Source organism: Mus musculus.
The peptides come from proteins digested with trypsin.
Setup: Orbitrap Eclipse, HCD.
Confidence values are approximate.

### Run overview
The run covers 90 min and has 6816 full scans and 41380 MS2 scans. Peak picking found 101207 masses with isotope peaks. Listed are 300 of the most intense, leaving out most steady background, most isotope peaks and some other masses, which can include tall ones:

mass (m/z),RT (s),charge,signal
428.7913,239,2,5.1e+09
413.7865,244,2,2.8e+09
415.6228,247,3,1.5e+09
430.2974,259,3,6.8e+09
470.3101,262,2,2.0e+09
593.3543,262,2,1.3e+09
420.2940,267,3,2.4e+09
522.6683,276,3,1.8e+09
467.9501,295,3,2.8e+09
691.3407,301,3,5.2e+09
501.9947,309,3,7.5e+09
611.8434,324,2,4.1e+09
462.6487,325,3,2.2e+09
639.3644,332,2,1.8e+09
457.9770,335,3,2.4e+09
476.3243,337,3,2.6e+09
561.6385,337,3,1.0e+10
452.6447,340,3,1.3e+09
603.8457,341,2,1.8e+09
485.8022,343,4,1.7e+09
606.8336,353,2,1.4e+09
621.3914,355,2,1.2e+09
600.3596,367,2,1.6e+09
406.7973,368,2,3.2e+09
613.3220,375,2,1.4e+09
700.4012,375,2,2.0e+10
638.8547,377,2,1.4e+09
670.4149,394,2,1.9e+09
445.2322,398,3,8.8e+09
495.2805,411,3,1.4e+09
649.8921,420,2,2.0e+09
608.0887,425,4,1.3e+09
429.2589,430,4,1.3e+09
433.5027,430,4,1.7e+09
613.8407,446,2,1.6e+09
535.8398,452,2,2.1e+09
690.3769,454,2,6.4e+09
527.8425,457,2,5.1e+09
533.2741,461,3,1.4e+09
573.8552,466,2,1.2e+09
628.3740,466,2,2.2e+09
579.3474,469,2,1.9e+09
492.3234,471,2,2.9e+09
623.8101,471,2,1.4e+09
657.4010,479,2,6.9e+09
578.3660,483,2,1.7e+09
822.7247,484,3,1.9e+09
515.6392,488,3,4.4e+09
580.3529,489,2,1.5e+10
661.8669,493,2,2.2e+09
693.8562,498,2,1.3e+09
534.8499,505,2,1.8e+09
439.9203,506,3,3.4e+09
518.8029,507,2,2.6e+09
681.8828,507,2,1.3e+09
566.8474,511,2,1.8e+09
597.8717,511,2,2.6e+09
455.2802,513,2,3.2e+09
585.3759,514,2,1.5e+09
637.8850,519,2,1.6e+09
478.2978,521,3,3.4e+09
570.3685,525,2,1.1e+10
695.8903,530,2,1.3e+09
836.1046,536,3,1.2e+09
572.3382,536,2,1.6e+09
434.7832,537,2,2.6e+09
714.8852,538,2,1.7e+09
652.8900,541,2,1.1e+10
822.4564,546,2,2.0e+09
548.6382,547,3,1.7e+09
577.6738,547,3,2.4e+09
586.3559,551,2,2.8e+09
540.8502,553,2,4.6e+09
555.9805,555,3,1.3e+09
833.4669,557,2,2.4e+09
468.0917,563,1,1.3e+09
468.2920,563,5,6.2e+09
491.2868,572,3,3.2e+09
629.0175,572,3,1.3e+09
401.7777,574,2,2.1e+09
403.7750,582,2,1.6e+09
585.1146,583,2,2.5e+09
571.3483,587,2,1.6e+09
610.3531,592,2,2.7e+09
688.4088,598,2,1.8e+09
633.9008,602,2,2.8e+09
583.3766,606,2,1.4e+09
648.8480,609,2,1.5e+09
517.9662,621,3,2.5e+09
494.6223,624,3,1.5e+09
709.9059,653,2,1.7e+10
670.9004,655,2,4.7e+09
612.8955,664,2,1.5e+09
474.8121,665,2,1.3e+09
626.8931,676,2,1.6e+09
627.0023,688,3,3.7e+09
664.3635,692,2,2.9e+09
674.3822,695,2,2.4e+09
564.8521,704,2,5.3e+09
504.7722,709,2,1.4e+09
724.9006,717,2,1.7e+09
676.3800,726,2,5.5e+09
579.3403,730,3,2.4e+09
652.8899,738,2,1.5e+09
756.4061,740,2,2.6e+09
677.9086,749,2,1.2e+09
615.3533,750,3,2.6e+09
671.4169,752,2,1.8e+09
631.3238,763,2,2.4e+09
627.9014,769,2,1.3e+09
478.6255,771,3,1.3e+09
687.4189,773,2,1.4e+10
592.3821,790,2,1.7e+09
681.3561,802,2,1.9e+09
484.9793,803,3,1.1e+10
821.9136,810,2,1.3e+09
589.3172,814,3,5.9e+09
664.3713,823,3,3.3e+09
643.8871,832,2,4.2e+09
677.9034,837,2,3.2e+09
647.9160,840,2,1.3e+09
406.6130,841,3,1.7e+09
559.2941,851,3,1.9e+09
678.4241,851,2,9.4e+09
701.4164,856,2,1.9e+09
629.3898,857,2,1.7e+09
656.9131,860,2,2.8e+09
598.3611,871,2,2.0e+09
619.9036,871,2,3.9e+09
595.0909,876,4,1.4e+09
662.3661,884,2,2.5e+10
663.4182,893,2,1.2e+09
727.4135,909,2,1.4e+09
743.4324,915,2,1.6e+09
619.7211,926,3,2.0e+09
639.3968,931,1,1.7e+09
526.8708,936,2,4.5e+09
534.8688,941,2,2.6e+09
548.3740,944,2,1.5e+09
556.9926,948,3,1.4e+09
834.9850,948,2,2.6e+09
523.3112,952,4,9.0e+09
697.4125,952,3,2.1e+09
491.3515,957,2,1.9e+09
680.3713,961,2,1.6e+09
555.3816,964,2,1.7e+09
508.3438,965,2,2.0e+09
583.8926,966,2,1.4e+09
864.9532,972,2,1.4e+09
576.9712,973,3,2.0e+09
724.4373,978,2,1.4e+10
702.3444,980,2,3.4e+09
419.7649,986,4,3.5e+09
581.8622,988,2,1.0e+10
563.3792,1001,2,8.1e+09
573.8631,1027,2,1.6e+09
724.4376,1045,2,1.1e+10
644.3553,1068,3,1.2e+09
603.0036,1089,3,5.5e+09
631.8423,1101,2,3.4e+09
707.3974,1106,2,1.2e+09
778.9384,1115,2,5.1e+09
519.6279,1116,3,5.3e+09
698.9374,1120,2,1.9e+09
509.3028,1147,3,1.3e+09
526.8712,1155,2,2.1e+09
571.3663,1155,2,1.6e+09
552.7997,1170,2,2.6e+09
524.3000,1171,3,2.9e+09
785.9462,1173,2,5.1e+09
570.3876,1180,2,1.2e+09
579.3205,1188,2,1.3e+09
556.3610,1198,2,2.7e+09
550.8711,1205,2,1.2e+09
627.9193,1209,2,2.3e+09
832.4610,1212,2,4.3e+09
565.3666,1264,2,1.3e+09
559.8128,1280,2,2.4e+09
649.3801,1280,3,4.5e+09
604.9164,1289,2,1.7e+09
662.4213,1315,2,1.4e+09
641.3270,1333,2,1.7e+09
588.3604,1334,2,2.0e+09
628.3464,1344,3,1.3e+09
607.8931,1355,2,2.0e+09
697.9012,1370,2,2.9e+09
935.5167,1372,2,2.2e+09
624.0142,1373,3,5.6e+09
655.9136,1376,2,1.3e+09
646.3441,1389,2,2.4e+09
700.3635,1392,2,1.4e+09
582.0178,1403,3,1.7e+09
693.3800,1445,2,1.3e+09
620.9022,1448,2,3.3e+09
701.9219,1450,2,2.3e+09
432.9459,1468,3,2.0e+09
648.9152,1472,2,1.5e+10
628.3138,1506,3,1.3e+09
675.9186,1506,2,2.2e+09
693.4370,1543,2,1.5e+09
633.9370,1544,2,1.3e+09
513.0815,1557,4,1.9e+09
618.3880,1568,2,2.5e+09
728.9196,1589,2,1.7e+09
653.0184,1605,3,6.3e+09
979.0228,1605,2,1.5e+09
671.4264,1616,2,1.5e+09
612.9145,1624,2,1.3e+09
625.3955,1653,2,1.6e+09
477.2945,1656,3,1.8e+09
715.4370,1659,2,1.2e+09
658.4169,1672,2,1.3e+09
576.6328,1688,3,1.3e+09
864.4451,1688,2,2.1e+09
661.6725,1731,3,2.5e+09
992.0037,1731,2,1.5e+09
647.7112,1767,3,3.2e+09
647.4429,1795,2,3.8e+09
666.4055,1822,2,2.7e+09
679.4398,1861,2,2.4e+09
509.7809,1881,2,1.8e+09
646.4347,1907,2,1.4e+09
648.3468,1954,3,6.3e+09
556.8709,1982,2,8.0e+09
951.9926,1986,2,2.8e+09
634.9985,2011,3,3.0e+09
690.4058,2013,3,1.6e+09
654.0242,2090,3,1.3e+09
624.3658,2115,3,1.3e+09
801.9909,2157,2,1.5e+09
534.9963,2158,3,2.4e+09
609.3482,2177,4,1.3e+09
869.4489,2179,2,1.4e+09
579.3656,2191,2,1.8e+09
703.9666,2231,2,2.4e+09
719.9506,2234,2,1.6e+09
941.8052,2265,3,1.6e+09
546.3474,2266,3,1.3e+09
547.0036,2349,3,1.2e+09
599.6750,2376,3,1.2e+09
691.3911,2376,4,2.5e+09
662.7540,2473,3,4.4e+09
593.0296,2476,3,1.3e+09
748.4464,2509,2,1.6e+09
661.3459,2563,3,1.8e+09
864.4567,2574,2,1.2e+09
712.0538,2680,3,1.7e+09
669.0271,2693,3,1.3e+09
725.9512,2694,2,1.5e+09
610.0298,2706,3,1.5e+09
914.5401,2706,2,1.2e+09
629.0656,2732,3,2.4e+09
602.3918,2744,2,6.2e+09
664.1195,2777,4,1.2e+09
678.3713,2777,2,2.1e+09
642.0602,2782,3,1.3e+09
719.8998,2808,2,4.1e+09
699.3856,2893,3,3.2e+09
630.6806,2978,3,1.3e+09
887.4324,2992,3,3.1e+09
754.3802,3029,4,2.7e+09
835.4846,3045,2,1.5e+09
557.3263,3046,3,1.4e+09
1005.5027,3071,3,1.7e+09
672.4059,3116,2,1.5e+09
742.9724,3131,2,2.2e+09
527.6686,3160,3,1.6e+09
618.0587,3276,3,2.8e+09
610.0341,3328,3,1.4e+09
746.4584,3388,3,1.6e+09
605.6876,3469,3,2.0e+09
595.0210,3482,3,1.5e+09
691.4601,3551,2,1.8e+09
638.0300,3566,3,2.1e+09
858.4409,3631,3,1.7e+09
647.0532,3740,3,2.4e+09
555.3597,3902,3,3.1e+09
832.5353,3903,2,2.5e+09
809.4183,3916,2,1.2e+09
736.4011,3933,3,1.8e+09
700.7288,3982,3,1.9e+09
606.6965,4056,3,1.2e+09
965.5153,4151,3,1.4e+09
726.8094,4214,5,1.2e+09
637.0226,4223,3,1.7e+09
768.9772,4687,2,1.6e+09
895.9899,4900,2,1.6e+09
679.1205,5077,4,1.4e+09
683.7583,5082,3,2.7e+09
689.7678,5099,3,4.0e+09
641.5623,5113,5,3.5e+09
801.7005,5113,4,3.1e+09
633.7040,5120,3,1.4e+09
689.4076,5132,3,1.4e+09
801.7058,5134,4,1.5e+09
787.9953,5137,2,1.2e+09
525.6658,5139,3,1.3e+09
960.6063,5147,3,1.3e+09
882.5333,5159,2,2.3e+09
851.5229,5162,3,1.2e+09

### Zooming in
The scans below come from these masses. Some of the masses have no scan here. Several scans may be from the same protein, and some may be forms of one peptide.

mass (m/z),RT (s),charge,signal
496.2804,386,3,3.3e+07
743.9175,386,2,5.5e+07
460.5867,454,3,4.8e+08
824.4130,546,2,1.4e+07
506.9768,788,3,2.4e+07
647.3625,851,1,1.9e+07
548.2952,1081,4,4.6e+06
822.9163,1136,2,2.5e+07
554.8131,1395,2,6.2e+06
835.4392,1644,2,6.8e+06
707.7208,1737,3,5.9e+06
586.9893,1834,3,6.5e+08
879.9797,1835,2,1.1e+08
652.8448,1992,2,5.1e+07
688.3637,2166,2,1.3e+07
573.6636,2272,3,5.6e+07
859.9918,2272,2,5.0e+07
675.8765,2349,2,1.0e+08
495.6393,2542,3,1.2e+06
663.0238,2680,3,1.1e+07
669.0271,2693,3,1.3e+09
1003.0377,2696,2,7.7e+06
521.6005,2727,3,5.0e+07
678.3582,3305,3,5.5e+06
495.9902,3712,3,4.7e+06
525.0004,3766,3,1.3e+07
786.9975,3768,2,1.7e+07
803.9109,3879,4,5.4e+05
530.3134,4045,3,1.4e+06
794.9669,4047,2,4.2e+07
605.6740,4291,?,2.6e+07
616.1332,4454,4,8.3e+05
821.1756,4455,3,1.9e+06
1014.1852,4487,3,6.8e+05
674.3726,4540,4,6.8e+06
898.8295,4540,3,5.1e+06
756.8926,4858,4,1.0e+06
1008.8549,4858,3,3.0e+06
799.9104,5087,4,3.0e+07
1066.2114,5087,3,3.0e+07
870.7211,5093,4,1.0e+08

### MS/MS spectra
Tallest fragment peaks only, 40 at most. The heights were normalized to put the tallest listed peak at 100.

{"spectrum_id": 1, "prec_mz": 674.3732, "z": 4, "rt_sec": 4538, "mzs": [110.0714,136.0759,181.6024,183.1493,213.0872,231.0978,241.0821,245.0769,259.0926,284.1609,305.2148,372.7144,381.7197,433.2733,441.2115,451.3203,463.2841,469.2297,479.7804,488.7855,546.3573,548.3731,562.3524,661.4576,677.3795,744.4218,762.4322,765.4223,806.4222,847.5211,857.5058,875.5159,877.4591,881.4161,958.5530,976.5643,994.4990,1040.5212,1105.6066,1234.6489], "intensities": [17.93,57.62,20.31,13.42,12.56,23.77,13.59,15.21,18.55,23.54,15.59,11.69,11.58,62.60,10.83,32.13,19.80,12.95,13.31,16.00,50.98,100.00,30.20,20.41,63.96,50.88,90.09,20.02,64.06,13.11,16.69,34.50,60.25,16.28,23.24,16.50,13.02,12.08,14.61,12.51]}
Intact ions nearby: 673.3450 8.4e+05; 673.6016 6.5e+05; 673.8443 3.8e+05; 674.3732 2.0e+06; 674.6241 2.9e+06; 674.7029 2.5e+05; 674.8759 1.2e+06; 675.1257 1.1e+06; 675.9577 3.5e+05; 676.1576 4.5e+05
Peak identities:
y1 451.3203
y2 548.3731
y3 661.4576
b2 463.2841
b3 562.3524
b4 677.3795
b5 806.4222
b6 877.4591
b7 1040.5212
EE-CO internal 231.0978
EE-H2O internal 241.0821
DE internal 245.0769
EE internal 259.0926
PLEE internal 469.2297
H immonium 110.0714
Y immonium 136.0759
intact tag 305.2148
Best hit: [+304.2071]-TGVDEAYPLEEFQHLLPK[+304.2071] (very high)
Protein: Xaa-Pro aminopeptidase 3 (Xpnpep3, B7ZMP1)

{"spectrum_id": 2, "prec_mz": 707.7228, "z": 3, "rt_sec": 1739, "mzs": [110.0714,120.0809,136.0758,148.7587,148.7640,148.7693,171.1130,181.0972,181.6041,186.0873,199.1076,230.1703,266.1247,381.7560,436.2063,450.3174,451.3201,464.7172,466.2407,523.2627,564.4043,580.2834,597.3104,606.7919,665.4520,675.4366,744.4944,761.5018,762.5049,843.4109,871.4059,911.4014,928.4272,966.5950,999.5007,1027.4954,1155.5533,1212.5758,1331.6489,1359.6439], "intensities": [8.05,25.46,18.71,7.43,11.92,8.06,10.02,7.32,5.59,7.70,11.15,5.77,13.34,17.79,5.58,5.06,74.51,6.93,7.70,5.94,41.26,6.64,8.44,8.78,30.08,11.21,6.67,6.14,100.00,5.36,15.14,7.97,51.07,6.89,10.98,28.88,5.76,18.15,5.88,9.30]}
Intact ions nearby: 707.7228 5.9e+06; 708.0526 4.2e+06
Peak identities:
y1 451.3201
y2 564.4043
y3 665.4520
y4 762.5049
y4++ 381.7560
y6 966.5950
b2 266.1247
b4 466.2407
b5 523.2627
b6 580.2834
b8 871.4059
b8++ 436.2063
b9 928.4272
b9++ 464.7172
b10 1027.4954
b11 1155.5533
b12 1212.5758
b12++ 606.7919
b13 1359.6439
y4-H2O 744.4944
b9-NH3 911.4014
a8 843.4109
a10 999.5007
a13 1331.6489
LG internal 171.1130
PT-H2O internal 181.0972
GQ internal 186.0873
PT internal 199.1076
H immonium 110.0714
F immonium 120.0809
Y immonium 136.0758
Best hit: HQSLGGQYGVQGFPTIK[+304.2071] (very high)
Protein: Protein disulfide-isomerase A6 (Pdia6, Q922R8)

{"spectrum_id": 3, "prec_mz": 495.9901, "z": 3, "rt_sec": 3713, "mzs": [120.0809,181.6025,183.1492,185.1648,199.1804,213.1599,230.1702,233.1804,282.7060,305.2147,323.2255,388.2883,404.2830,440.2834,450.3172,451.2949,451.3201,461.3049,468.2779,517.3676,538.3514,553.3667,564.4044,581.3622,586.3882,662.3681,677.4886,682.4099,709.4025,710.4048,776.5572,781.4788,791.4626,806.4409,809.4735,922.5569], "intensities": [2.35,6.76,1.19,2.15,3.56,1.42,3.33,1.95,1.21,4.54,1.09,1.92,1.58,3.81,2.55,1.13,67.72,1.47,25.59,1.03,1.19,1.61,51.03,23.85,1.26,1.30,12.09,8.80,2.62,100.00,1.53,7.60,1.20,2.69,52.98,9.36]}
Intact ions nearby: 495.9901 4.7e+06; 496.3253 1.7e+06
Peak identities:
y1 451.3201
y2 564.4044
y2++ 282.7060
y3 677.4886
y4 776.5572
b1 468.2779
b2 581.3622
b3 710.4048
b4 809.4735
b5 922.5569
b4-H2O 791.4626
a1 440.2834
a2 553.3667
a3 682.4099
a4 781.4788
VL-CO internal 185.1648
VL internal 213.1599
intact tag 305.2147
Best hit: [+304.2071]-YLEVLLK[+304.2071] (very high)
Protein: Protein disulfide-isomerase A6 (Pdia6, Q922R8)

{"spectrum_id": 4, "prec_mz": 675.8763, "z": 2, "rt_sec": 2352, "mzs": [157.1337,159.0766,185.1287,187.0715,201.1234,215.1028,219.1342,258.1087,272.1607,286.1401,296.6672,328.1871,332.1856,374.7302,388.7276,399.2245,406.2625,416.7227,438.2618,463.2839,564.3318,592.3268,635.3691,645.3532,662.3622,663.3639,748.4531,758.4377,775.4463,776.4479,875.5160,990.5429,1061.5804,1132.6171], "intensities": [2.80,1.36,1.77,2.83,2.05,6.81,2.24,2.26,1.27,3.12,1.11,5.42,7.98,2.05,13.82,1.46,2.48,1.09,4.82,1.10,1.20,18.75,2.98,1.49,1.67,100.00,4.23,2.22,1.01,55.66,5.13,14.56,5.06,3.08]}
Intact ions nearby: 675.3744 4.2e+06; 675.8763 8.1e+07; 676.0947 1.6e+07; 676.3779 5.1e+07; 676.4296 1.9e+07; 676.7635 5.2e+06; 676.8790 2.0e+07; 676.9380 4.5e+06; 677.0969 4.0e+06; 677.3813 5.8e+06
Peak identities:
y2 219.1342
b1 406.2625
b2 463.2839
b3 592.3268
b4 663.3639
b5 776.4479
b6 875.5160
b7 990.5429
b8 1061.5804
b9 1132.6171
y2-H2O 201.1234
y3-H2O 272.1607
b4-H2O 645.3532
b5-H2O 758.4377
a3 564.3318
a4 635.3691
a5 748.4531
AI-CO internal 157.1337
GE-CO internal 159.0766
AI internal 185.1287
GE internal 187.0715
VD internal 215.1028
GEA internal 258.1087
VDA internal 286.1401
IVD internal 328.1871
AIVD internal 399.2245
Best hit: [+304.2071]-TGEAIVDAALS (very high)
Protein: Protein disulfide-isomerase A6 (Pdia6, Q922R8)

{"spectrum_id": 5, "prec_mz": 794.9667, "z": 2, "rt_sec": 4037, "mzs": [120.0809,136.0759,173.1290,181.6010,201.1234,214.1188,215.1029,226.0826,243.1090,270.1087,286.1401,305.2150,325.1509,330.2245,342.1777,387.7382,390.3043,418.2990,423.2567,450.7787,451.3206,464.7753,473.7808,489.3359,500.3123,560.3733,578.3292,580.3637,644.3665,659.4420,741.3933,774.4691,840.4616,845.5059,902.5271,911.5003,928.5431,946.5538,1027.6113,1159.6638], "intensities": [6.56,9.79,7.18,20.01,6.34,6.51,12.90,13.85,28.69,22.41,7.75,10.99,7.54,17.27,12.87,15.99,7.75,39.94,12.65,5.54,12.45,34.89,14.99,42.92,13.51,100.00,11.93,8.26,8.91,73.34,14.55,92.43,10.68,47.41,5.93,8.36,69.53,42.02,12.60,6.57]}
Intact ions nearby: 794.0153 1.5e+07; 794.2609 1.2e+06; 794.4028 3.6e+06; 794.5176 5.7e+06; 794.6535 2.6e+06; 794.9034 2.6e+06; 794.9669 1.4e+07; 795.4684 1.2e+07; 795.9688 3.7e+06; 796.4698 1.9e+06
Peak identities:
b1 418.2990
b2 489.3359
b3 560.3733
b4 659.4420
b5 774.4691
b6 845.5059
b7 946.5538
b9 1159.6638
b7-H2O 928.5431
b8-H2O 1027.6113
a1 390.3043
TV-CO internal 173.1290
TV internal 201.1234
VN internal 214.1188
VD internal 215.1029
NQ internal 243.1090
AVD internal 286.1401
VNQ internal 342.1777
intact tag 305.2150
Best hit: [+304.2071]-LAAVDATVNQVLA (very high)
Protein: Protein disulfide-isomerase A6 (Pdia6, Q922R8)

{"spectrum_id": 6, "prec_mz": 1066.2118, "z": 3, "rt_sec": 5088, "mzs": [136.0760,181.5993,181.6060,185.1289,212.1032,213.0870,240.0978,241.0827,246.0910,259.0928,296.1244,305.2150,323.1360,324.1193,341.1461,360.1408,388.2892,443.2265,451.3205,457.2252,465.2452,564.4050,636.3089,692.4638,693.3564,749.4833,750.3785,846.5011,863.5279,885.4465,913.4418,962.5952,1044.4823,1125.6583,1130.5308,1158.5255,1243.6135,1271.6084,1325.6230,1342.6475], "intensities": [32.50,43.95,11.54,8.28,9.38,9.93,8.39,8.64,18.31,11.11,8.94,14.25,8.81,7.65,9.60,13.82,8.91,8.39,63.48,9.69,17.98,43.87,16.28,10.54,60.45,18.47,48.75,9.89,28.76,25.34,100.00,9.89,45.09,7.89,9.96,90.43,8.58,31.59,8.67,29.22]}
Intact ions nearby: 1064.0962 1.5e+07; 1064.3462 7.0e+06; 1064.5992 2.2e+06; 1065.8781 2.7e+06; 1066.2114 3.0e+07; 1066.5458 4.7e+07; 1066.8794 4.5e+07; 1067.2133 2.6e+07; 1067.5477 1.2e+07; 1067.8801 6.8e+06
Peak identities:
y1 451.3205
y2 564.4050
y3 692.4638
y4 749.4833
y5 863.5279
y6 962.5952
y7 1125.6583
b1 465.2452
b3 693.3564
b4 750.3785
b5 913.4418
b6 1044.4823
b7 1158.5255
b8 1271.6084
b9 1342.6475
y5-NH3 846.5011
b9-NH3 1325.6230
a5 885.4465
a7 1130.5308
a8 1243.6135
IA internal 185.1289
EE-H2O internal 241.0827
MN internal 246.0910
EE internal 259.0928
TEE internal 360.1408
Y immonium 136.0760
intact tag 305.2150
Best hit: [+304.2071]-C[+57.0215]LDGYMNIALEQTEEYVNGQLK[+304.2071] (very high)
Protein: U6 snRNA-associated Sm-like protein LSm6 (Lsm6, P62313)

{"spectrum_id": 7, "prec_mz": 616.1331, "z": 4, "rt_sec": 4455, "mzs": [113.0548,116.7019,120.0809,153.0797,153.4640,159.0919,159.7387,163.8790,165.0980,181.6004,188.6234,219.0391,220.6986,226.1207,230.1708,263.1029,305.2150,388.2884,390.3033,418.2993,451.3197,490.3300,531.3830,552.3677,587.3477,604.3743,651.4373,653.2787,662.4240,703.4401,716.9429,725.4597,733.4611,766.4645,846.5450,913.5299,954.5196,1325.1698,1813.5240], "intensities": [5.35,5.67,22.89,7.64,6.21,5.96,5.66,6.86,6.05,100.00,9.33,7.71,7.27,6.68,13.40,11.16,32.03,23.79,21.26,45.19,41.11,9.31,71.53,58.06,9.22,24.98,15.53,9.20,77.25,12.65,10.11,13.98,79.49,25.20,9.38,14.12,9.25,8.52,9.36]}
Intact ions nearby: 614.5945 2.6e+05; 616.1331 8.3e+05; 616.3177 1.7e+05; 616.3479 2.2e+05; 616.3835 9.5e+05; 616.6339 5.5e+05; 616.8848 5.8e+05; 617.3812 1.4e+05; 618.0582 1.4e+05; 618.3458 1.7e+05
Peak identities:
y1 451.3197
y2 552.3677
y3 651.4373
y4 766.4645
y5 913.5299
b1 418.2993
b2 531.3830
b3 662.4240
b4 733.4611
b5 846.5450
b8++ 725.4597
b8-NH3++ 716.9429
a1 390.3033
FD internal 263.1029
GK[+304.2071] internal 490.3300
NGK[+304.2071] internal 604.3743
NGK[+304.2071]V internal 703.4401
F immonium 120.0809
intact tag 305.2150
Best hit: [+304.2071]-ILMAINGK[+304.2071]VFDVTK[+304.2071] (very high)
Protein: Membrane-associated progesterone receptor component 1 (Pgrmc1, O55022)

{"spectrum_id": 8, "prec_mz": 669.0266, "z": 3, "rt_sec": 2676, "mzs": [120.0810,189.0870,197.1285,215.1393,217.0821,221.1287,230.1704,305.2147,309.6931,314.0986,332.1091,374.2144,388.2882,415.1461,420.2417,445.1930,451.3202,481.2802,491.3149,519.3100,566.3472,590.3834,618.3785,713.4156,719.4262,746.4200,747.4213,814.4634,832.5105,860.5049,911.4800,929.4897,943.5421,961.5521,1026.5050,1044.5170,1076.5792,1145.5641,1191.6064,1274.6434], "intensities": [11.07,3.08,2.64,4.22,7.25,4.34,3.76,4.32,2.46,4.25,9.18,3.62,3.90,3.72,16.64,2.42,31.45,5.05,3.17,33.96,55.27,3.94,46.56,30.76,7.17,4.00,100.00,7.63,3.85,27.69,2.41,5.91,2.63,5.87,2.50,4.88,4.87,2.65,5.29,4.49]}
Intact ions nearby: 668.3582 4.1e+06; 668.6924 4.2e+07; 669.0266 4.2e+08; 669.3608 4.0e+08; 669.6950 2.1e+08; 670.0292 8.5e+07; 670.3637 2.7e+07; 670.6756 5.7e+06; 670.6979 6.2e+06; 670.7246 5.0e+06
Peak identities:
y1 451.3202
y2 566.3472
y3 713.4156
y4 814.4634
y5 929.4897
y6 1044.5170
y7 1145.5641
b1 420.2417
b2 519.3100
b3 618.3785
b4 747.4213
b5 860.5049
b6 961.5521
b7 1076.5792
b8 1191.6064
y5-H2O 911.4800
y6-H2O 1026.5050
b6-H2O 943.5421
b9-H2O 1274.6434
a2 491.3149
a3 590.3834
a4 719.4262
a5 832.5105
TD-CO internal 189.0870
LT-H2O internal 197.1285
LT internal 215.1393
TD internal 217.0821
TDD-H2O internal 314.0986
TDD internal 332.1091
LTDD internal 445.1930
F immonium 120.0810
intact tag 305.2147
Best hit: [+304.2071]-DVVELTDDTFDK[+304.2071] (very high)
Protein: Protein disulfide-isomerase A6 (Pdia6, Q922R8)

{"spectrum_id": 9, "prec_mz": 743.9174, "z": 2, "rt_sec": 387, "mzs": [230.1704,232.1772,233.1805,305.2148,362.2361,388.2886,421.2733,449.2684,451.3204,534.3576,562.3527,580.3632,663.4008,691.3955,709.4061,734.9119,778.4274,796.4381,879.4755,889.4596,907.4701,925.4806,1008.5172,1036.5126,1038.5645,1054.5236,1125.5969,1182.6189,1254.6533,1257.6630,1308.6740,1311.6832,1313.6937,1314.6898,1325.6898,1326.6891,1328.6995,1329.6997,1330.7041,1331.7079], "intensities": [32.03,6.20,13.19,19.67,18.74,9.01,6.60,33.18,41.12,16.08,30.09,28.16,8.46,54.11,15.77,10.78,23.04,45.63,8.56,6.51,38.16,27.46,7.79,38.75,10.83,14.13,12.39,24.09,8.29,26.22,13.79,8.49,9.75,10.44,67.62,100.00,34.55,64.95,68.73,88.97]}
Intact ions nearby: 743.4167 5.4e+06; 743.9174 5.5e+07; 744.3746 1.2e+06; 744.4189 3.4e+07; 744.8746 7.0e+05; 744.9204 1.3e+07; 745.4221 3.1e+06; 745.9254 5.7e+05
Peak identities:
y1 451.3204
y2 580.3632
y3 709.4061
y4 796.4381
y5 925.4806
y6 1038.5645
y7 1125.5969
b1 362.2361
b2 449.2684
b3 562.3527
b4 691.3955
b5 778.4274
b6 907.4701
b7 1036.5126
b6-H2O 889.4596
a2 421.2733
a3 534.3576
a4 663.4008
a6 879.4755
a7 1008.5172
parent-H2O++ 734.9119
intact tag 305.2148
Best hit: [+304.2071]-GSIESEEK[+304.2071] (very high)
Protein: Arginyl-tRNA--protein transferase 1 (Ate1, Q9Z2A5)

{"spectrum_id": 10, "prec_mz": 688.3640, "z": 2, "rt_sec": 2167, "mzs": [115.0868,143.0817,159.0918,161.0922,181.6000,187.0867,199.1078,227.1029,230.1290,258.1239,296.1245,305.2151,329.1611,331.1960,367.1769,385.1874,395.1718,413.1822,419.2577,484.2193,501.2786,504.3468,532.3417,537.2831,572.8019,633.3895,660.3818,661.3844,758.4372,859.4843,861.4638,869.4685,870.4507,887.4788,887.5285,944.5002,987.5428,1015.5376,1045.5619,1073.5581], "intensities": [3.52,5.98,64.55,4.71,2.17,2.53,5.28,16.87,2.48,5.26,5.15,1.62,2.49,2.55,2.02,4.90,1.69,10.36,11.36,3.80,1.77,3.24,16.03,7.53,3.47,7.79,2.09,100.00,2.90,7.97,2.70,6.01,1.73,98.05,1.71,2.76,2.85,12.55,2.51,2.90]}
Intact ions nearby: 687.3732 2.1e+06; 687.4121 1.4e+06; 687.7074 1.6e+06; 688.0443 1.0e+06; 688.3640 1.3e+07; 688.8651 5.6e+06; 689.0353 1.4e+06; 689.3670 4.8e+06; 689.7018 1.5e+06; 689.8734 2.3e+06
Peak identities:
y2 161.0922
b1 419.2577
b2 532.3417
b3 661.3844
b4 758.4372
b5 887.4788
b6 1073.5581
y2-H2O 143.0817
b5-H2O 869.4685
b5-NH3 870.4507
a2 504.3468
a3 633.3895
a5 859.4843
a6 1045.5619
EP-CO internal 199.1078
EP internal 227.1029
WA-CO internal 230.1290
WA internal 258.1239
WAA internal 329.1611
PEW-H2O internal 395.1718
PEW internal 413.1822
PEWA internal 484.2193
W immonium 159.0918
intact tag 305.2151
Best hit: [+304.2071]-NLEPEWAAAA (very high)
Protein: Protein disulfide-isomerase A6 (Pdia6, Q922R8)

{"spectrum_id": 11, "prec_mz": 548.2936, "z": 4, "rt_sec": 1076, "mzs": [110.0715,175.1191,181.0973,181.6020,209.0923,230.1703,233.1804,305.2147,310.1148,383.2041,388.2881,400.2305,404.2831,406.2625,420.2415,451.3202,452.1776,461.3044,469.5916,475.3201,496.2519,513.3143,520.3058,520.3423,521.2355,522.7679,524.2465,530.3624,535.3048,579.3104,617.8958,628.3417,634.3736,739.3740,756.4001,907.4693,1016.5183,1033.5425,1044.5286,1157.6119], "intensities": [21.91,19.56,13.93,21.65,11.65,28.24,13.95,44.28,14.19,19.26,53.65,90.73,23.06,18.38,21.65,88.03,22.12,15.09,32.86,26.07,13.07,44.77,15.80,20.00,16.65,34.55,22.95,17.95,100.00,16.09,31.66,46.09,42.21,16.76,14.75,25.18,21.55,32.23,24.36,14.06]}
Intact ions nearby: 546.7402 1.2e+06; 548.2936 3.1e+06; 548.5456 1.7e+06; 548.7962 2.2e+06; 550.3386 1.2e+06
Peak identities:
y1 175.1191
y3 400.2305
y4 513.3143
y5 628.3417
y6 756.4001
y9 1033.5425
b1 406.2625
b2 535.3048
b3 634.3736
b6 907.4693
b7 1044.5286
b7++ 522.7679
b8 1157.6119
b8++ 579.3104
y3-NH3 383.2041
y6-NH3 739.3740
y9-NH3 1016.5183
PT[-18.0106] internal 181.0973
GDH internal 310.1148
PT[-18.0106]PQD internal 521.2355
H immonium 110.0715
intact tag 305.2147
Best hit: [+304.2071]-TEVTGDHIPT[-18.0106]PQDLPQR (high)
Protein: cAMP-regulated phosphoprotein 19 (Arpp19, P56212)

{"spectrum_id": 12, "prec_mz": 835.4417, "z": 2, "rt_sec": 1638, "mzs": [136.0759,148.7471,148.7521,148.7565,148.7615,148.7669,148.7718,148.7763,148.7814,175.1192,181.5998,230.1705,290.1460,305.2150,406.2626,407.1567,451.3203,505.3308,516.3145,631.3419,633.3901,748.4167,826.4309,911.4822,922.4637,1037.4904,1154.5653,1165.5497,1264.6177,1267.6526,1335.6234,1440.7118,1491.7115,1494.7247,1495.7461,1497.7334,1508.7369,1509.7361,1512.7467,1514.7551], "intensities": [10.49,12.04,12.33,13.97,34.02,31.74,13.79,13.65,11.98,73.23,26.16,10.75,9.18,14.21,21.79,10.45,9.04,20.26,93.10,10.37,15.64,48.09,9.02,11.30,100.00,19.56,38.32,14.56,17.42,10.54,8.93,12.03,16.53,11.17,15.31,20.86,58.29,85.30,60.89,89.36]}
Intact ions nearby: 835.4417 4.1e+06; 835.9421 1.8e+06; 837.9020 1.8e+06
Peak identities:
y1 175.1192
y2 290.1460
y4 516.3145
y5 631.3419
y7 922.4637
y8 1037.4904
y9 1165.5497
y10 1264.6177
b1 406.2626
b2 505.3308
b3 633.3901
b4 748.4167
b5 911.4822
b7 1154.5653
b8 1267.6526
parent-H2O++ 826.4309
QDY internal 407.1567
Y immonium 136.0759
intact tag 305.2150
Best hit: [+304.2071]-TVQDYQDLIDR (very high)
Protein: Arginyl-tRNA--protein transferase 1 (Ate1, Q9Z2A5)

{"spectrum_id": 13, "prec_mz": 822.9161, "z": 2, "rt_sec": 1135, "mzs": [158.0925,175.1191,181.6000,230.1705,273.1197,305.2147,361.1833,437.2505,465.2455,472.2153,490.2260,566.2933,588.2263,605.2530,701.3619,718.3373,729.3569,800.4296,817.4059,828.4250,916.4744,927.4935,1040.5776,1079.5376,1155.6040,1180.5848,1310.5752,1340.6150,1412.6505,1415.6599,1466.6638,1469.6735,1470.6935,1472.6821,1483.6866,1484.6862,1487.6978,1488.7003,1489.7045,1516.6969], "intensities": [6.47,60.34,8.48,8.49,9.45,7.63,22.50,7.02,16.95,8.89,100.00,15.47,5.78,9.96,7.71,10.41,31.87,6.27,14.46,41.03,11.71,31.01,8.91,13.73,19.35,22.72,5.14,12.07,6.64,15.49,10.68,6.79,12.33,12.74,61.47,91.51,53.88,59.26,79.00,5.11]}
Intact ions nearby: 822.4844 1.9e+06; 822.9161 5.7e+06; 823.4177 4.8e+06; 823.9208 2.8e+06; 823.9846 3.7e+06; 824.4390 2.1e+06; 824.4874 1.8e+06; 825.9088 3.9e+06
Peak identities:
y1 175.1191
y3 361.1833
y4 490.2260
y5 605.2530
y6 718.3373
y7 817.4059
y8 916.4744
y9 1079.5376
y10 1180.5848
b1 465.2455
b2 566.2933
b3 729.3569
b4 828.4250
b5 927.4935
b6 1040.5776
b7 1155.6040
y1-NH3 158.0925
y2-NH3 273.1197
y4-H2O 472.2153
y5-NH3 588.2263
a1 437.2505
a3 701.3619
a4 800.4296
intact tag 305.2147
Best hit: [+304.2071]-C[+57.0215]TYVVLDEADR (very high)
Protein: Probable ATP-dependent RNA helicase DDX23 (Ddx23, D3Z0M9)

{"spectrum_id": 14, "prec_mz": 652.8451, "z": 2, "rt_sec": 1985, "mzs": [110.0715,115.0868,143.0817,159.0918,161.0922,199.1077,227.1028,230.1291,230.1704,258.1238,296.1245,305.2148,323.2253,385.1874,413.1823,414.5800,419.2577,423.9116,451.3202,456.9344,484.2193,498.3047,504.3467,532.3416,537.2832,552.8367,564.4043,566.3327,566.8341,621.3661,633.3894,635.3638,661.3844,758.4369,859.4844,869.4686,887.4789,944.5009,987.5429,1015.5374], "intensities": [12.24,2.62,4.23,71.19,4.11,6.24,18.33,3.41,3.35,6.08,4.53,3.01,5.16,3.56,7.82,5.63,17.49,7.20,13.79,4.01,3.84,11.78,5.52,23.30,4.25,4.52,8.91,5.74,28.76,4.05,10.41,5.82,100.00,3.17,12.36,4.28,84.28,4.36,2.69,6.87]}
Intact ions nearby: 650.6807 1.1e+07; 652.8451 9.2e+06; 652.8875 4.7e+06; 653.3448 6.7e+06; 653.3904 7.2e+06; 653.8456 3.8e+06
Relative to scan 10, this peptide measures about 71.04 Da lighter. Shared peaks include scan 10's b1, b2, b3, b4, b5 and y2.
Peak identities:
y2 161.0922
b1 419.2577
b2 532.3416
b3 661.3844
b4 758.4369
b5 887.4789
y2-H2O 143.0817
b5-H2O 869.4686
a2 504.3467
a3 633.3894
a5 859.4844
EP-CO internal 199.1077
EP internal 227.1028
WA-CO internal 230.1291
WA internal 258.1238
PEW internal 413.1823
PEWA internal 484.2193
W immonium 159.0918
intact tag 305.2148
Best hit: [+304.2071]-NLEPEWAAA (very high)
Protein: Protein disulfide-isomerase A6 (Pdia6, Q922R8)

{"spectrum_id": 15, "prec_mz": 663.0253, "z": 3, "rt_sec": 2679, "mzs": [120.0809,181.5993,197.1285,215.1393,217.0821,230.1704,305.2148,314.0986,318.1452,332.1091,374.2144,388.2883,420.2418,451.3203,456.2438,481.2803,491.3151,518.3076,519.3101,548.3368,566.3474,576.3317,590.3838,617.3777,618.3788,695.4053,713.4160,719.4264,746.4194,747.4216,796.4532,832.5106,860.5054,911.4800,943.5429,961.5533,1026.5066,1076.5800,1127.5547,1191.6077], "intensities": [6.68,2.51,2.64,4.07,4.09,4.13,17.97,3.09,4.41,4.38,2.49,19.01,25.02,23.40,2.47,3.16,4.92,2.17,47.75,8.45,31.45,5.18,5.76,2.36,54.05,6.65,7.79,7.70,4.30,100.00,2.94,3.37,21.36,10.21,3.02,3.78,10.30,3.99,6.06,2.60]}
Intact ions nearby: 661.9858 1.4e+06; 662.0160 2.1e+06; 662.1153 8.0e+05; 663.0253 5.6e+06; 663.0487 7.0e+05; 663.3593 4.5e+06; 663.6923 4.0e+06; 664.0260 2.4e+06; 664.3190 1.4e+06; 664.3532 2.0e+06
Compared with scan 8, the neutral mass is about 18.00 Da lighter. Shared peaks include that scan's b4, b5, b6, b7, b8, y1, y2 and y3. Shifted by that mass: scan 8's y4 to 796.4532, y5 to 911.4800, y6 to 1026.5066, y7 to 1127.5547.
Peak identities:
y1 451.3203
y2 566.3474
y3 713.4160
y4 796.4532
y5 911.4800
y5++ 456.2438
y6 1026.5066
y7 1127.5547
b1 420.2418
b2 519.3101
b3 618.3788
b4 747.4216
b5 860.5054
b6 961.5533
b7 1076.5800
b8 1191.6077
y2-H2O 548.3368
y3-H2O 695.4053
b6-H2O 943.5429
a2 491.3151
a3 590.3838
a4 719.4264
a5 832.5106
LT-H2O internal 197.1285
LT internal 215.1393
TD internal 217.0821
DDT[-18.0106] internal 314.0986
TDD internal 332.1091
F immonium 120.0809
intact tag 305.2148
Best hit: [+304.2071]-DVVELTDDT[-18.0106]FDK[+304.2071] (high)
Protein: Protein disulfide-isomerase A6 (Pdia6, Q922R8)

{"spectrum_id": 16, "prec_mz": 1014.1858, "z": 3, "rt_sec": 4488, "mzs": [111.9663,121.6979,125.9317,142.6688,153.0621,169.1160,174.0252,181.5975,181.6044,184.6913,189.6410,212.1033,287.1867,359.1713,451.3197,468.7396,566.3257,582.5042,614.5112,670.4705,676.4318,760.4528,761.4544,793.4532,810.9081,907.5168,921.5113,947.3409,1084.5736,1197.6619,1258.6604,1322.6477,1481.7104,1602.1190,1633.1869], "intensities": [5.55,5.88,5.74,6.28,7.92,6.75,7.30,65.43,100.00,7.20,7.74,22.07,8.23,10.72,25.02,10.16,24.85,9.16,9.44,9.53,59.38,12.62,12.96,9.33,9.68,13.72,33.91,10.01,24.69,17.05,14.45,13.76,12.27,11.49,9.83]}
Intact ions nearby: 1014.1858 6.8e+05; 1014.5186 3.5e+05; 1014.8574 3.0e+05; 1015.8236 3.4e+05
Peak identities:
y1 451.3197
y3 676.4318
y9 1322.6477
b2 566.3257
b4 793.4532
b5 921.5113
b6 1084.5736
b7 1197.6619
y9-CH4SO 1258.6604
PNF internal 359.1713
Best hit: [+304.2071]-FNLNQYLPNFYPADM[+15.9949]SEPQK[+304.2071] (high)
Protein: FAT atypical cadherin 1 (Fat1, A0A1L1SQU7)

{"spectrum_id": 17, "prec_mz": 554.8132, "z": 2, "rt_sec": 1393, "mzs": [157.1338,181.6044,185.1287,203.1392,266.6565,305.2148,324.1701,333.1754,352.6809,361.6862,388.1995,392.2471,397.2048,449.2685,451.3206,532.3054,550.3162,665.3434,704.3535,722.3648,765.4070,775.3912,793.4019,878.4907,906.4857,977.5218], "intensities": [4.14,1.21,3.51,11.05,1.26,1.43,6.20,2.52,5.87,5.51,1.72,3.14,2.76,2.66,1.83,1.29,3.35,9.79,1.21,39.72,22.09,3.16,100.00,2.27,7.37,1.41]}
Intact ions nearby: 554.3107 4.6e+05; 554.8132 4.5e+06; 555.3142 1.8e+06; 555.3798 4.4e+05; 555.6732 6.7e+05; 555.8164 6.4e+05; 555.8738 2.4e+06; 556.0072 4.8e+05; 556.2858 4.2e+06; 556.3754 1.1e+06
Peak identities:
y2 203.1392
b1 392.2471
b2 449.2685
b3 550.3162
b4 665.3434
b5 722.3648
b6 793.4019
b7 906.4857
b8 977.5218
y2-H2O 185.1287
b3-H2O 532.3054
b5-H2O 704.3535
b6-H2O 775.3912
a6 765.4070
a7 878.4907
intact tag 305.2148
Best hit: [+304.2071]-SGTDGAIAL (very high)
Protein: Xaa-Pro aminopeptidase 3 (Xpnpep3, B7ZMP1)

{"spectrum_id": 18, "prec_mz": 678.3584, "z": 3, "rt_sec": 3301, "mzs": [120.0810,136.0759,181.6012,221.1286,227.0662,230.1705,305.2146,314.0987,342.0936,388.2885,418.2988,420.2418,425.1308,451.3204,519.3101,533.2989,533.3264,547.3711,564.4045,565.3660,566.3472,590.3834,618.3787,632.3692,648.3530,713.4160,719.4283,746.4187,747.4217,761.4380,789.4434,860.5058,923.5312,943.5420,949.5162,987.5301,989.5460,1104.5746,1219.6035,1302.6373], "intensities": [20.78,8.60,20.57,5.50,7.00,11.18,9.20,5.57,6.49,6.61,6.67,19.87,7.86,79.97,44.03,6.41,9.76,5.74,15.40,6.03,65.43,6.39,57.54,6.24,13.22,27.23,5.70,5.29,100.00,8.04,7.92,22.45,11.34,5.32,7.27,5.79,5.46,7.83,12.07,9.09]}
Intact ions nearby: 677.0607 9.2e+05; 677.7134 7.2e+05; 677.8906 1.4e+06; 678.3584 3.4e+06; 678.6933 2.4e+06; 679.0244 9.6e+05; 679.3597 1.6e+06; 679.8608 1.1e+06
Against scan 8, this peptide measures about 28.00 Da heavier. Recurring here: scan 8's b1, b2, b3, b4, b5, y1, y2 and y3. Shifted by that mass: that scan's b6 to 989.5460, b7 to 1104.5746, b8 to 1219.6035.
Peak identities:
y1 451.3204
y2 566.3472
y3 713.4160
b1 420.2418
b2 519.3101
b3 618.3787
b4 747.4217
b5 860.5058
b6 989.5460
b7 1104.5746
b8 1219.6035
b9-H2O 1302.6373
a3 590.3834
a4 719.4283
F immonium 120.0810
intact tag 305.2146
Best hit: [+304.2071]-DVVELT[+27.9949]DDTFDK[+304.2071] (high)
Protein: Protein disulfide-isomerase A6 (Pdia6, Q922R8)

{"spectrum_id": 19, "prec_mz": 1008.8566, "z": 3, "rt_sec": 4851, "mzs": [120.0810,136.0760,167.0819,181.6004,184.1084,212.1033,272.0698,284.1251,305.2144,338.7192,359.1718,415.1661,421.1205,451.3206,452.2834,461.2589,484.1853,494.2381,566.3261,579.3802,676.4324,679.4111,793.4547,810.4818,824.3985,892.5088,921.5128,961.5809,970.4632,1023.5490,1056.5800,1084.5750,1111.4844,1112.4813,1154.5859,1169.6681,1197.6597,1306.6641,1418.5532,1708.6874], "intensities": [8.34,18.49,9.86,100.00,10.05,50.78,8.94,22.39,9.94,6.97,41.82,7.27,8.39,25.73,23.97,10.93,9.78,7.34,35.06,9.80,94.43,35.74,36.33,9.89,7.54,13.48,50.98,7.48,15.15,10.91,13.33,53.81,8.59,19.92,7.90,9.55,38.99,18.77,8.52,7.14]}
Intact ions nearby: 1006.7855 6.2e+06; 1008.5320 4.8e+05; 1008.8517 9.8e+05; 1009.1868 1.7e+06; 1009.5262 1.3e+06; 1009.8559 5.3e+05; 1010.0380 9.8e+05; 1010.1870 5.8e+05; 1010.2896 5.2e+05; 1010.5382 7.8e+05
Against scan 16, this peptide measures about 15.99 Da lighter. Shared peaks include that scan's b2, b4, b5, b6, b7, y1 and y3. Shifted by that mass: scan 16's y9 to 1306.6641.
Peak identities:
y1 451.3206
y2 579.3802
y3 676.4324
y3++ 338.7192
y5 892.5088
y6 1023.5490
y9 1306.6641
b1 452.2834
b2 566.3261
b3 679.4111
b4 793.4547
b5 921.5128
b6 1084.5750
b7 1197.6597
a6 1056.5800
a7 1169.6681
PN-CO internal 184.1084
PN internal 212.1033
PAD internal 284.1251
PNF internal 359.1718
PADM internal 415.1661
F immonium 120.0810
Y immonium 136.0760
intact tag 305.2144
Best hit: [+304.2071]-FNLNQYLPNFYPADMSEPQK[+304.2071] (very high)
Protein: FAT atypical cadherin 1 (Fat1, A0A1L1SQU7)

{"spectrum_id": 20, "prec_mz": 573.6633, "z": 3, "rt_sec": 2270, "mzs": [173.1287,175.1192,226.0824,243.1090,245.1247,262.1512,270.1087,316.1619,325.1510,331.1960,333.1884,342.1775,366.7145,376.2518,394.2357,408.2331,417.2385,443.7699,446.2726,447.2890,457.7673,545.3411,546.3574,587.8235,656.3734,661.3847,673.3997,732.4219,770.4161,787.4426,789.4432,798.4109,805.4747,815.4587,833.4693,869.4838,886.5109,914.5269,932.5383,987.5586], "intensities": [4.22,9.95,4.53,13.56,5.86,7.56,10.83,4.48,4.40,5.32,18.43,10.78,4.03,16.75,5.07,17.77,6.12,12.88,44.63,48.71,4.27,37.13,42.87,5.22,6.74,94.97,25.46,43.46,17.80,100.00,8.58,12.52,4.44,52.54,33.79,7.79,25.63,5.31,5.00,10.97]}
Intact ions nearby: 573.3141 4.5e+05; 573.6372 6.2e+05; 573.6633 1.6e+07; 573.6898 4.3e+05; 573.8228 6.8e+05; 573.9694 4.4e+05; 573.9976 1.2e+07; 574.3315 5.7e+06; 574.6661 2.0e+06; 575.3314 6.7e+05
Peak identities:
y1 175.1192
y2 262.1512
y3 333.1884
y4 446.2726
y5 545.3411
y6 673.3997
y7 787.4426
y8 886.5109
y9 987.5586
b1 376.2518
b2 447.2890
b3 546.3574
b4 661.3847
b5 732.4219
b6 833.4693
b7 932.5383
y2-NH3 245.1247
y3-NH3 316.1619
y6-NH3 656.3734
y7-NH3 770.4161
y8-NH3 869.4838
b6-H2O 815.4587
b7-H2O 914.5269
a6 805.4747
NQ internal 243.1090
VNQ internal 342.1775
Best hit: [+304.2071]-AAVDATVNQVLASR (very high)
Protein: Protein disulfide-isomerase A6 (Pdia6, Q922R8)

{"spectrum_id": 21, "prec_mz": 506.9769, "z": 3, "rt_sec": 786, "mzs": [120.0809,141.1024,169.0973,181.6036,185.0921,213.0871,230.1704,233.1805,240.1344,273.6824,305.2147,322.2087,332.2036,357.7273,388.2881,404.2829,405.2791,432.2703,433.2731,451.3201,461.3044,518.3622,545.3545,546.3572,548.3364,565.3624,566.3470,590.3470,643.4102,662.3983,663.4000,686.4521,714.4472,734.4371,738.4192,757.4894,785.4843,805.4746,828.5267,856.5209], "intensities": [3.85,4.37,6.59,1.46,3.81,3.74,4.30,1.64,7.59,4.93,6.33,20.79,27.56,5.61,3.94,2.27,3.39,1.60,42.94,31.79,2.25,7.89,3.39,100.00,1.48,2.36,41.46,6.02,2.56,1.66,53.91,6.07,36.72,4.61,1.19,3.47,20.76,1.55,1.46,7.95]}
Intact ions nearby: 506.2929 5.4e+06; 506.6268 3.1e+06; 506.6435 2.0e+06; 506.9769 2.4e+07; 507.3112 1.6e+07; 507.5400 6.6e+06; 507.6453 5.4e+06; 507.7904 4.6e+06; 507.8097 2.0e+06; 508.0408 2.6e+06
Peak identities:
y1 451.3201
y2 566.3470
y3 663.4000
y3++ 332.2036
y4 734.4371
y5 805.4746
b1 433.2731
b2 546.3572
b3 643.4102
b4 714.4472
b5 785.4843
b6 856.5209
y2-H2O 548.3364
a1 405.2791
a2 518.3622
a4 686.4521
a5 757.4894
a6 828.5267
PA-CO internal 141.1024
PA internal 169.0973
PD-CO internal 185.0921
PD internal 213.0871
PAA internal 240.1344
intact tag 305.2147
Best hit: [+304.2071]-QLPAAAPDK[+304.2071] (very high)
Protein: cAMP-regulated phosphoprotein 19 (Arpp19, P56212)

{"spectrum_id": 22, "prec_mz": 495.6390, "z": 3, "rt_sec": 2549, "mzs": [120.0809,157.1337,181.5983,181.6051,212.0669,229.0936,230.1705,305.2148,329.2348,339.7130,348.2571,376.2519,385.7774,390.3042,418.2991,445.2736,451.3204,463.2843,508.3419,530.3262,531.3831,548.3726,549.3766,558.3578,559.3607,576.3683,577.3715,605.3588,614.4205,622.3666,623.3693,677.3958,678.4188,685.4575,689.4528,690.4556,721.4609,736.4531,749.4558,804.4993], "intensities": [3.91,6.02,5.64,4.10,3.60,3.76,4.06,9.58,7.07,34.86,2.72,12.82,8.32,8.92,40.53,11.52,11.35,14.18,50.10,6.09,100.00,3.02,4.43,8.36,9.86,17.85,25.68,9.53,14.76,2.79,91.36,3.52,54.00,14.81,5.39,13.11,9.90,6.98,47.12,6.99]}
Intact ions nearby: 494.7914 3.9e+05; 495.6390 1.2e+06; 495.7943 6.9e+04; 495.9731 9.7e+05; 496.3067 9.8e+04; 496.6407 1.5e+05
Relative to scan 7, this peptide measures about 976.61 Da lighter. The peaks in common include scan 7's b1, b2 and y1.
Peak identities:
y1 451.3204
y2 508.3419
y3 623.3693
y4 736.4531
b1 418.2991
b2 531.3831
b3 678.4188
b4 749.4558
y3-H2O 605.3588
b3-CH4SO 614.4205
b4-CH4SO 685.4575
a1 390.3042
a4 721.4609
intact tag 305.2148
Best hit: [+304.2071]-ILM[+15.9949]AIN[+0.9840]GK[+304.2071] (very high)
Protein: Membrane-associated progesterone receptor component 1 (Pgrmc1, O55022)

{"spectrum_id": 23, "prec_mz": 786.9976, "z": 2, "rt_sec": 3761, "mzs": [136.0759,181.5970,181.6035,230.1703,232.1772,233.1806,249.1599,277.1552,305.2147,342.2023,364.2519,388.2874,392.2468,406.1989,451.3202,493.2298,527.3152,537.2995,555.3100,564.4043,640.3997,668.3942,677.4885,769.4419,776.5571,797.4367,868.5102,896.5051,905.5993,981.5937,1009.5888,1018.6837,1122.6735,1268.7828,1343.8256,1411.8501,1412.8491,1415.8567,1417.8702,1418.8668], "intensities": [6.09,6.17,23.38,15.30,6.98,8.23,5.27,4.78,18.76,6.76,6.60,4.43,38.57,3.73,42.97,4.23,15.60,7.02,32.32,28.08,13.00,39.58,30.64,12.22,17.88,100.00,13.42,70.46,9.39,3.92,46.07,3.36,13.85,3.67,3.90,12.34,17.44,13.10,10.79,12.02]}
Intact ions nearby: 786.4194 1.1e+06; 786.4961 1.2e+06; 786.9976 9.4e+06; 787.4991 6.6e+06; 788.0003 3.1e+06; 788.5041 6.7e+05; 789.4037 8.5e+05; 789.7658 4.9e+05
Compared with scan 3, the neutral mass is about 87.03 Da heavier. The peaks in common include that scan's y1, y2, y3 and y4. Moved by the same mass: that scan's b1 to 555.3100 (b2 here), b2 to 668.3942 (b3 here), b3 to 797.4367 (b4 here), b4 to 896.5051 (b5 here), b5 to 1009.5888 (b6 here).
Peak identities:
y1 451.3202
y2 564.4043
y3 677.4885
y4 776.5571
y5 905.5993
y6 1018.6837
b1 392.2468
b2 555.3100
b3 668.3942
b4 797.4367
b5 896.5051
b6 1009.5888
b7 1122.6735
b2-H2O 537.2995
a1 364.2519
a2 527.3152
a3 640.3997
a4 769.4419
a5 868.5102
a6 981.5937
YL-CO internal 249.1599
YL internal 277.1552
LEV internal 342.2023
YLE internal 406.1989
Y immonium 136.0759
intact tag 305.2147
Best hit: [+304.2071]-SYLEVLLK[+304.2071] (very high)
Protein: Protein disulfide-isomerase A6 (Pdia6, Q922R8)

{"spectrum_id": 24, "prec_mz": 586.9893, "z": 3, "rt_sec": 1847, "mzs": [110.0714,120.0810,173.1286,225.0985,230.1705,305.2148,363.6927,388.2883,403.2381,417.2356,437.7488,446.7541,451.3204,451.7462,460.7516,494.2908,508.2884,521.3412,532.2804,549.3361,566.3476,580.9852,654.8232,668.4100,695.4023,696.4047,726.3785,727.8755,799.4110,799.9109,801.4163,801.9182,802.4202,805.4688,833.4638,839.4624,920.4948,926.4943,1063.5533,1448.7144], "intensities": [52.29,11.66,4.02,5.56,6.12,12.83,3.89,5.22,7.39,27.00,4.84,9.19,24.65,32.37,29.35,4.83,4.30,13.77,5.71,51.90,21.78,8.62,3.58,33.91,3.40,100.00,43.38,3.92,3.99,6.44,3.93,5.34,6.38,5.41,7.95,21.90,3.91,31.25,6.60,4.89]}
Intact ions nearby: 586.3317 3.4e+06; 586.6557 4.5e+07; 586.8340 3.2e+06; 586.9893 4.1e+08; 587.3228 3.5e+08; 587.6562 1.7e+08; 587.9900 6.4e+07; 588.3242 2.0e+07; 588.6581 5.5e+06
Peak identities:
y1 451.3204
y2 566.3476
y3 726.3785
y3++ 363.6927
y4 839.4624
y5 926.4943
y6 1063.5533
y6++ 532.2804
b2 549.3361
b3 696.4047
b4 833.4638
b4++ 417.2356
b5 920.4948
b5++ 460.7516
b8++ 654.8232
b5-H2O++ 451.7462
b6-H2O++ 508.2884
a2 521.3412
a3 668.4100
a4 805.4688
parent-H2O+++ 580.9852
HS internal 225.0985
H immonium 110.0714
F immonium 120.0810
intact tag 305.2148
Best hit: [+304.2071]-PFFHSLC[+57.0215]DK[+304.2071] (very high)
Protein: Thioredoxin (Txn, P10639)

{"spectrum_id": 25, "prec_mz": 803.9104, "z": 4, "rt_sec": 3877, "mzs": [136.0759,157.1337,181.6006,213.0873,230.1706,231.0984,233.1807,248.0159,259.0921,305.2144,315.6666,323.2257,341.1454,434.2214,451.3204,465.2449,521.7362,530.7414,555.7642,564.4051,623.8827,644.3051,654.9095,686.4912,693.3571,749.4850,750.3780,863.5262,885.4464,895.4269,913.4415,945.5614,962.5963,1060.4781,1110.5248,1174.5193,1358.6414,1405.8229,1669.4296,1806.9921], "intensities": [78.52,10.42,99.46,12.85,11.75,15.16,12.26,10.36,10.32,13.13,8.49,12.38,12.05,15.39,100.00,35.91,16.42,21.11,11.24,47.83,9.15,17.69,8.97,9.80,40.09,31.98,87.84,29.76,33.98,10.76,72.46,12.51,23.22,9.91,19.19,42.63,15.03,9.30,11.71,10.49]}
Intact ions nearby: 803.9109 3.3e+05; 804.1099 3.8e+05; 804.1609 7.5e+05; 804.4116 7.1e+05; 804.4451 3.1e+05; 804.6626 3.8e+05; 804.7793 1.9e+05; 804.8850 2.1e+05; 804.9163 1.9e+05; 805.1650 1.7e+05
Against scan 6, this peptide measures about 16.00 Da heavier. Shared peaks include scan 6's b3, b4, b5, y1, y2, y4, y5 and y6. Moved by the same mass: scan 6's b6 to 1060.4781, b7 to 1174.5193, b9 to 1358.6414.
Peak identities:
y1 451.3204
y2 564.4051
y4 749.4850
y5 863.5262
y6 962.5963
b1 465.2449
b3 693.3571
b4 750.3780
b5 913.4415
b6 1060.4781
b7 1174.5193
b9 1358.6414
y6-NH3 945.5614
b5-H2O 895.4269
b7-CH4SO 1110.5248
a5 885.4464
TE-H2O internal 213.0873
TE internal 231.0984
EE internal 259.0921
Y immonium 136.0759
intact tag 305.2144
Best hit: [+304.2071]-C[+57.0215]LDGYM[+15.9949]NIALEQTEEYVNGQLK[+304.2071] (very high)
Protein: U6 snRNA-associated Sm-like protein LSm6 (Lsm6, P62313)

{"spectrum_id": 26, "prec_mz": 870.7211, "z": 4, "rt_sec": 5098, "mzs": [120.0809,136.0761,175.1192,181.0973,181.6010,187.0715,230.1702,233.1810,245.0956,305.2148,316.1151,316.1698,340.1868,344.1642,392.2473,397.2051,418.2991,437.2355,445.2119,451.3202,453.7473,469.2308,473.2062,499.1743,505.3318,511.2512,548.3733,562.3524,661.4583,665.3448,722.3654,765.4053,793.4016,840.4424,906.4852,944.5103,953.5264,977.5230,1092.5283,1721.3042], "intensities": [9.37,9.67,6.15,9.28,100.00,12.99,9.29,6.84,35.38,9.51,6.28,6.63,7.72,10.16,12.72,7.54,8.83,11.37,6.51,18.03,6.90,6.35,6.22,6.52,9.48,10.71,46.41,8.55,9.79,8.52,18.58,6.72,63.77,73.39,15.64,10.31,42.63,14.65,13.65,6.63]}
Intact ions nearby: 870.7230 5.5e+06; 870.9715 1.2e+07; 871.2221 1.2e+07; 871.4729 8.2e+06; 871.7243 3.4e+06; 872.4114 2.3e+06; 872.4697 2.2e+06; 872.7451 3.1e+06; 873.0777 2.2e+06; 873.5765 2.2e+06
Compared with scan 1, the neutral mass is about 785.39 Da heavier. The peaks in common include scan 1's y1, y2 and y3.
Peak identities:
y1 451.3202
y2 548.3733
y3 661.4583
b1 392.2473
b4 665.3448
b5 722.3654
b6 793.4016
b7 906.4852
b8 977.5230
a6 765.4053
DEA internal 316.1151
PLE internal 340.1868
PLEE internal 469.2308
F immonium 120.0809
Y immonium 136.0761
intact tag 305.2148
Best hit: [+304.2071]-SGTDGAIALTGVDEAYPLEEFQHLLPK[+304.2071] (high)
Protein: Xaa-Pro aminopeptidase 3 (Xpnpep3, B7ZMP1)

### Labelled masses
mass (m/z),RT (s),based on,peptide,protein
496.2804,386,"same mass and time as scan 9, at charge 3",[+304.2071]-GSIESEEK[+304.2071],Ate1
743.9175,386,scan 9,[+304.2071]-GSIESEEK[+304.2071],Ate1
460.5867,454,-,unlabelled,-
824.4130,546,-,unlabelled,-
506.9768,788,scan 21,[+304.2071]-QLPAAAPDK[+304.2071],Arpp19
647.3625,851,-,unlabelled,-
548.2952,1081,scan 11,[+304.2071]-TEVTGDHIPT[-18.0106]PQDLPQR,Arpp19
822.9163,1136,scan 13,[+304.2071]-C[+57.0215]TYVVLDEADR,Ddx23
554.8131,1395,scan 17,[+304.2071]-SGTDGAIAL,Xpnpep3
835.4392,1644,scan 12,[+304.2071]-TVQDYQDLIDR,Ate1
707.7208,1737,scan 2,HQSLGGQYGVQGFPTIK[+304.2071],Pdia6
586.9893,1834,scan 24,[+304.2071]-PFFHSLC[+57.0215]DK[+304.2071],Txn
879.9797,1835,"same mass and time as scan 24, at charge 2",[+304.2071]-PFFHSLC[+57.0215]DK[+304.2071],Txn
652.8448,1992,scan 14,[+304.2071]-NLEPEWAAA,Pdia6
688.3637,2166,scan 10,[+304.2071]-NLEPEWAAAA,Pdia6
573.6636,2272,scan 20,[+304.2071]-AAVDATVNQVLASR,Pdia6
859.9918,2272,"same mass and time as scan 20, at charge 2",[+304.2071]-AAVDATVNQVLASR,Pdia6
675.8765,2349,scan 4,[+304.2071]-TGEAIVDAALS,Pdia6
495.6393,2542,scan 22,[+304.2071]-ILM[+15.9949]AIN[+0.9840]GK[+304.2071],Pgrmc1
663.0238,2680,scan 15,[+304.2071]-DVVELTDDT[-18.0106]FDK[+304.2071],Pdia6
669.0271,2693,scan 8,[+304.2071]-DVVELTDDTFDK[+304.2071],Pdia6
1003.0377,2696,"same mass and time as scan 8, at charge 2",[+304.2071]-DVVELTDDTFDK[+304.2071],Pdia6
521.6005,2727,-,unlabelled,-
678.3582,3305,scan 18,[+304.2071]-DVVELT[+27.9949]DDTFDK[+304.2071],Pdia6
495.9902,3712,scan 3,[+304.2071]-YLEVLLK[+304.2071],Pdia6
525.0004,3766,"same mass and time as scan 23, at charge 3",[+304.2071]-SYLEVLLK[+304.2071],Pdia6
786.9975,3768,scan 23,[+304.2071]-SYLEVLLK[+304.2071],Pdia6
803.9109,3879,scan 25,[+304.2071]-C[+57.0215]LDGYM[+15.9949]NIALEQTEEYVNGQLK[+304.2071],Lsm6
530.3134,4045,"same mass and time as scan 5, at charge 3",[+304.2071]-LAAVDATVNQVLA,Pdia6
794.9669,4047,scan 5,[+304.2071]-LAAVDATVNQVLA,Pdia6
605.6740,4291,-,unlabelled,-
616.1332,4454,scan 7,[+304.2071]-ILMAINGK[+304.2071]VFDVTK[+304.2071],Pgrmc1
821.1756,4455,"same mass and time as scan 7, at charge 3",[+304.2071]-ILMAINGK[+304.2071]VFDVTK[+304.2071],Pgrmc1
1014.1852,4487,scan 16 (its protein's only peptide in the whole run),[+304.2071]-FNLNQYLPNFYPADM[+15.9949]SEPQK[+304.2071],Fat1 (rests on one peptide)
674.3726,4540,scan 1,[+304.2071]-TGVDEAYPLEEFQHLLPK[+304.2071],Xpnpep3
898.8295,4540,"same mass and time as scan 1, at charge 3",[+304.2071]-TGVDEAYPLEEFQHLLPK[+304.2071],Xpnpep3
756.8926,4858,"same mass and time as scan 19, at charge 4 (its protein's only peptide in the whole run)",[+304.2071]-FNLNQYLPNFYPADMSEPQK[+304.2071],Fat1 (rests on one peptide)
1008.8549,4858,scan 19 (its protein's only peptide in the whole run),[+304.2071]-FNLNQYLPNFYPADMSEPQK[+304.2071],Fat1 (rests on one peptide)
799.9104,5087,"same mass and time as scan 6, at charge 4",[+304.2071]-C[+57.0215]LDGYMNIALEQTEEYVNGQLK[+304.2071],Lsm6
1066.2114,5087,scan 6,[+304.2071]-C[+57.0215]LDGYMNIALEQTEEYVNGQLK[+304.2071],Lsm6
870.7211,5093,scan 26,[+304.2071]-SGTDGAIALTGVDEAYPLEEFQHLLPK[+304.2071],Xpnpep3

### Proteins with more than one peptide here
- Scans 1, 17 and 26: 3 peptides of Xaa-Pro aminopeptidase 3 (Xpnpep3, B7ZMP1). These scans cover residues 168-194 of its 506 residues.
- Scans 2, 3, 4, 5, 8, 10, 14, 15, 18, 20 and 23: 9 peptides of Protein disulfide-isomerase A6 (Pdia6, Q922R8). These scans cover residues 86-102, 119-129, 161-172, 195-204, 217-231 and 315-322 of its 440 residues.
- Scans 7 and 22: 2 peptides of Membrane-associated progesterone receptor component 1 (Pgrmc1, O55022). These scans cover residues 89-102 of its 195 residues.
- Scans 9 and 12: 2 peptides of Arginyl-tRNA--protein transferase 1 (Ate1, Q9Z2A5). These scans cover residues 43-53 and 148-155 of its 516 residues.
- Scans 11 and 21: 2 peptides of cAMP-regulated phosphoprotein 19 (Arpp19, P56212). These scans cover residues 76-101 of its 112 residues.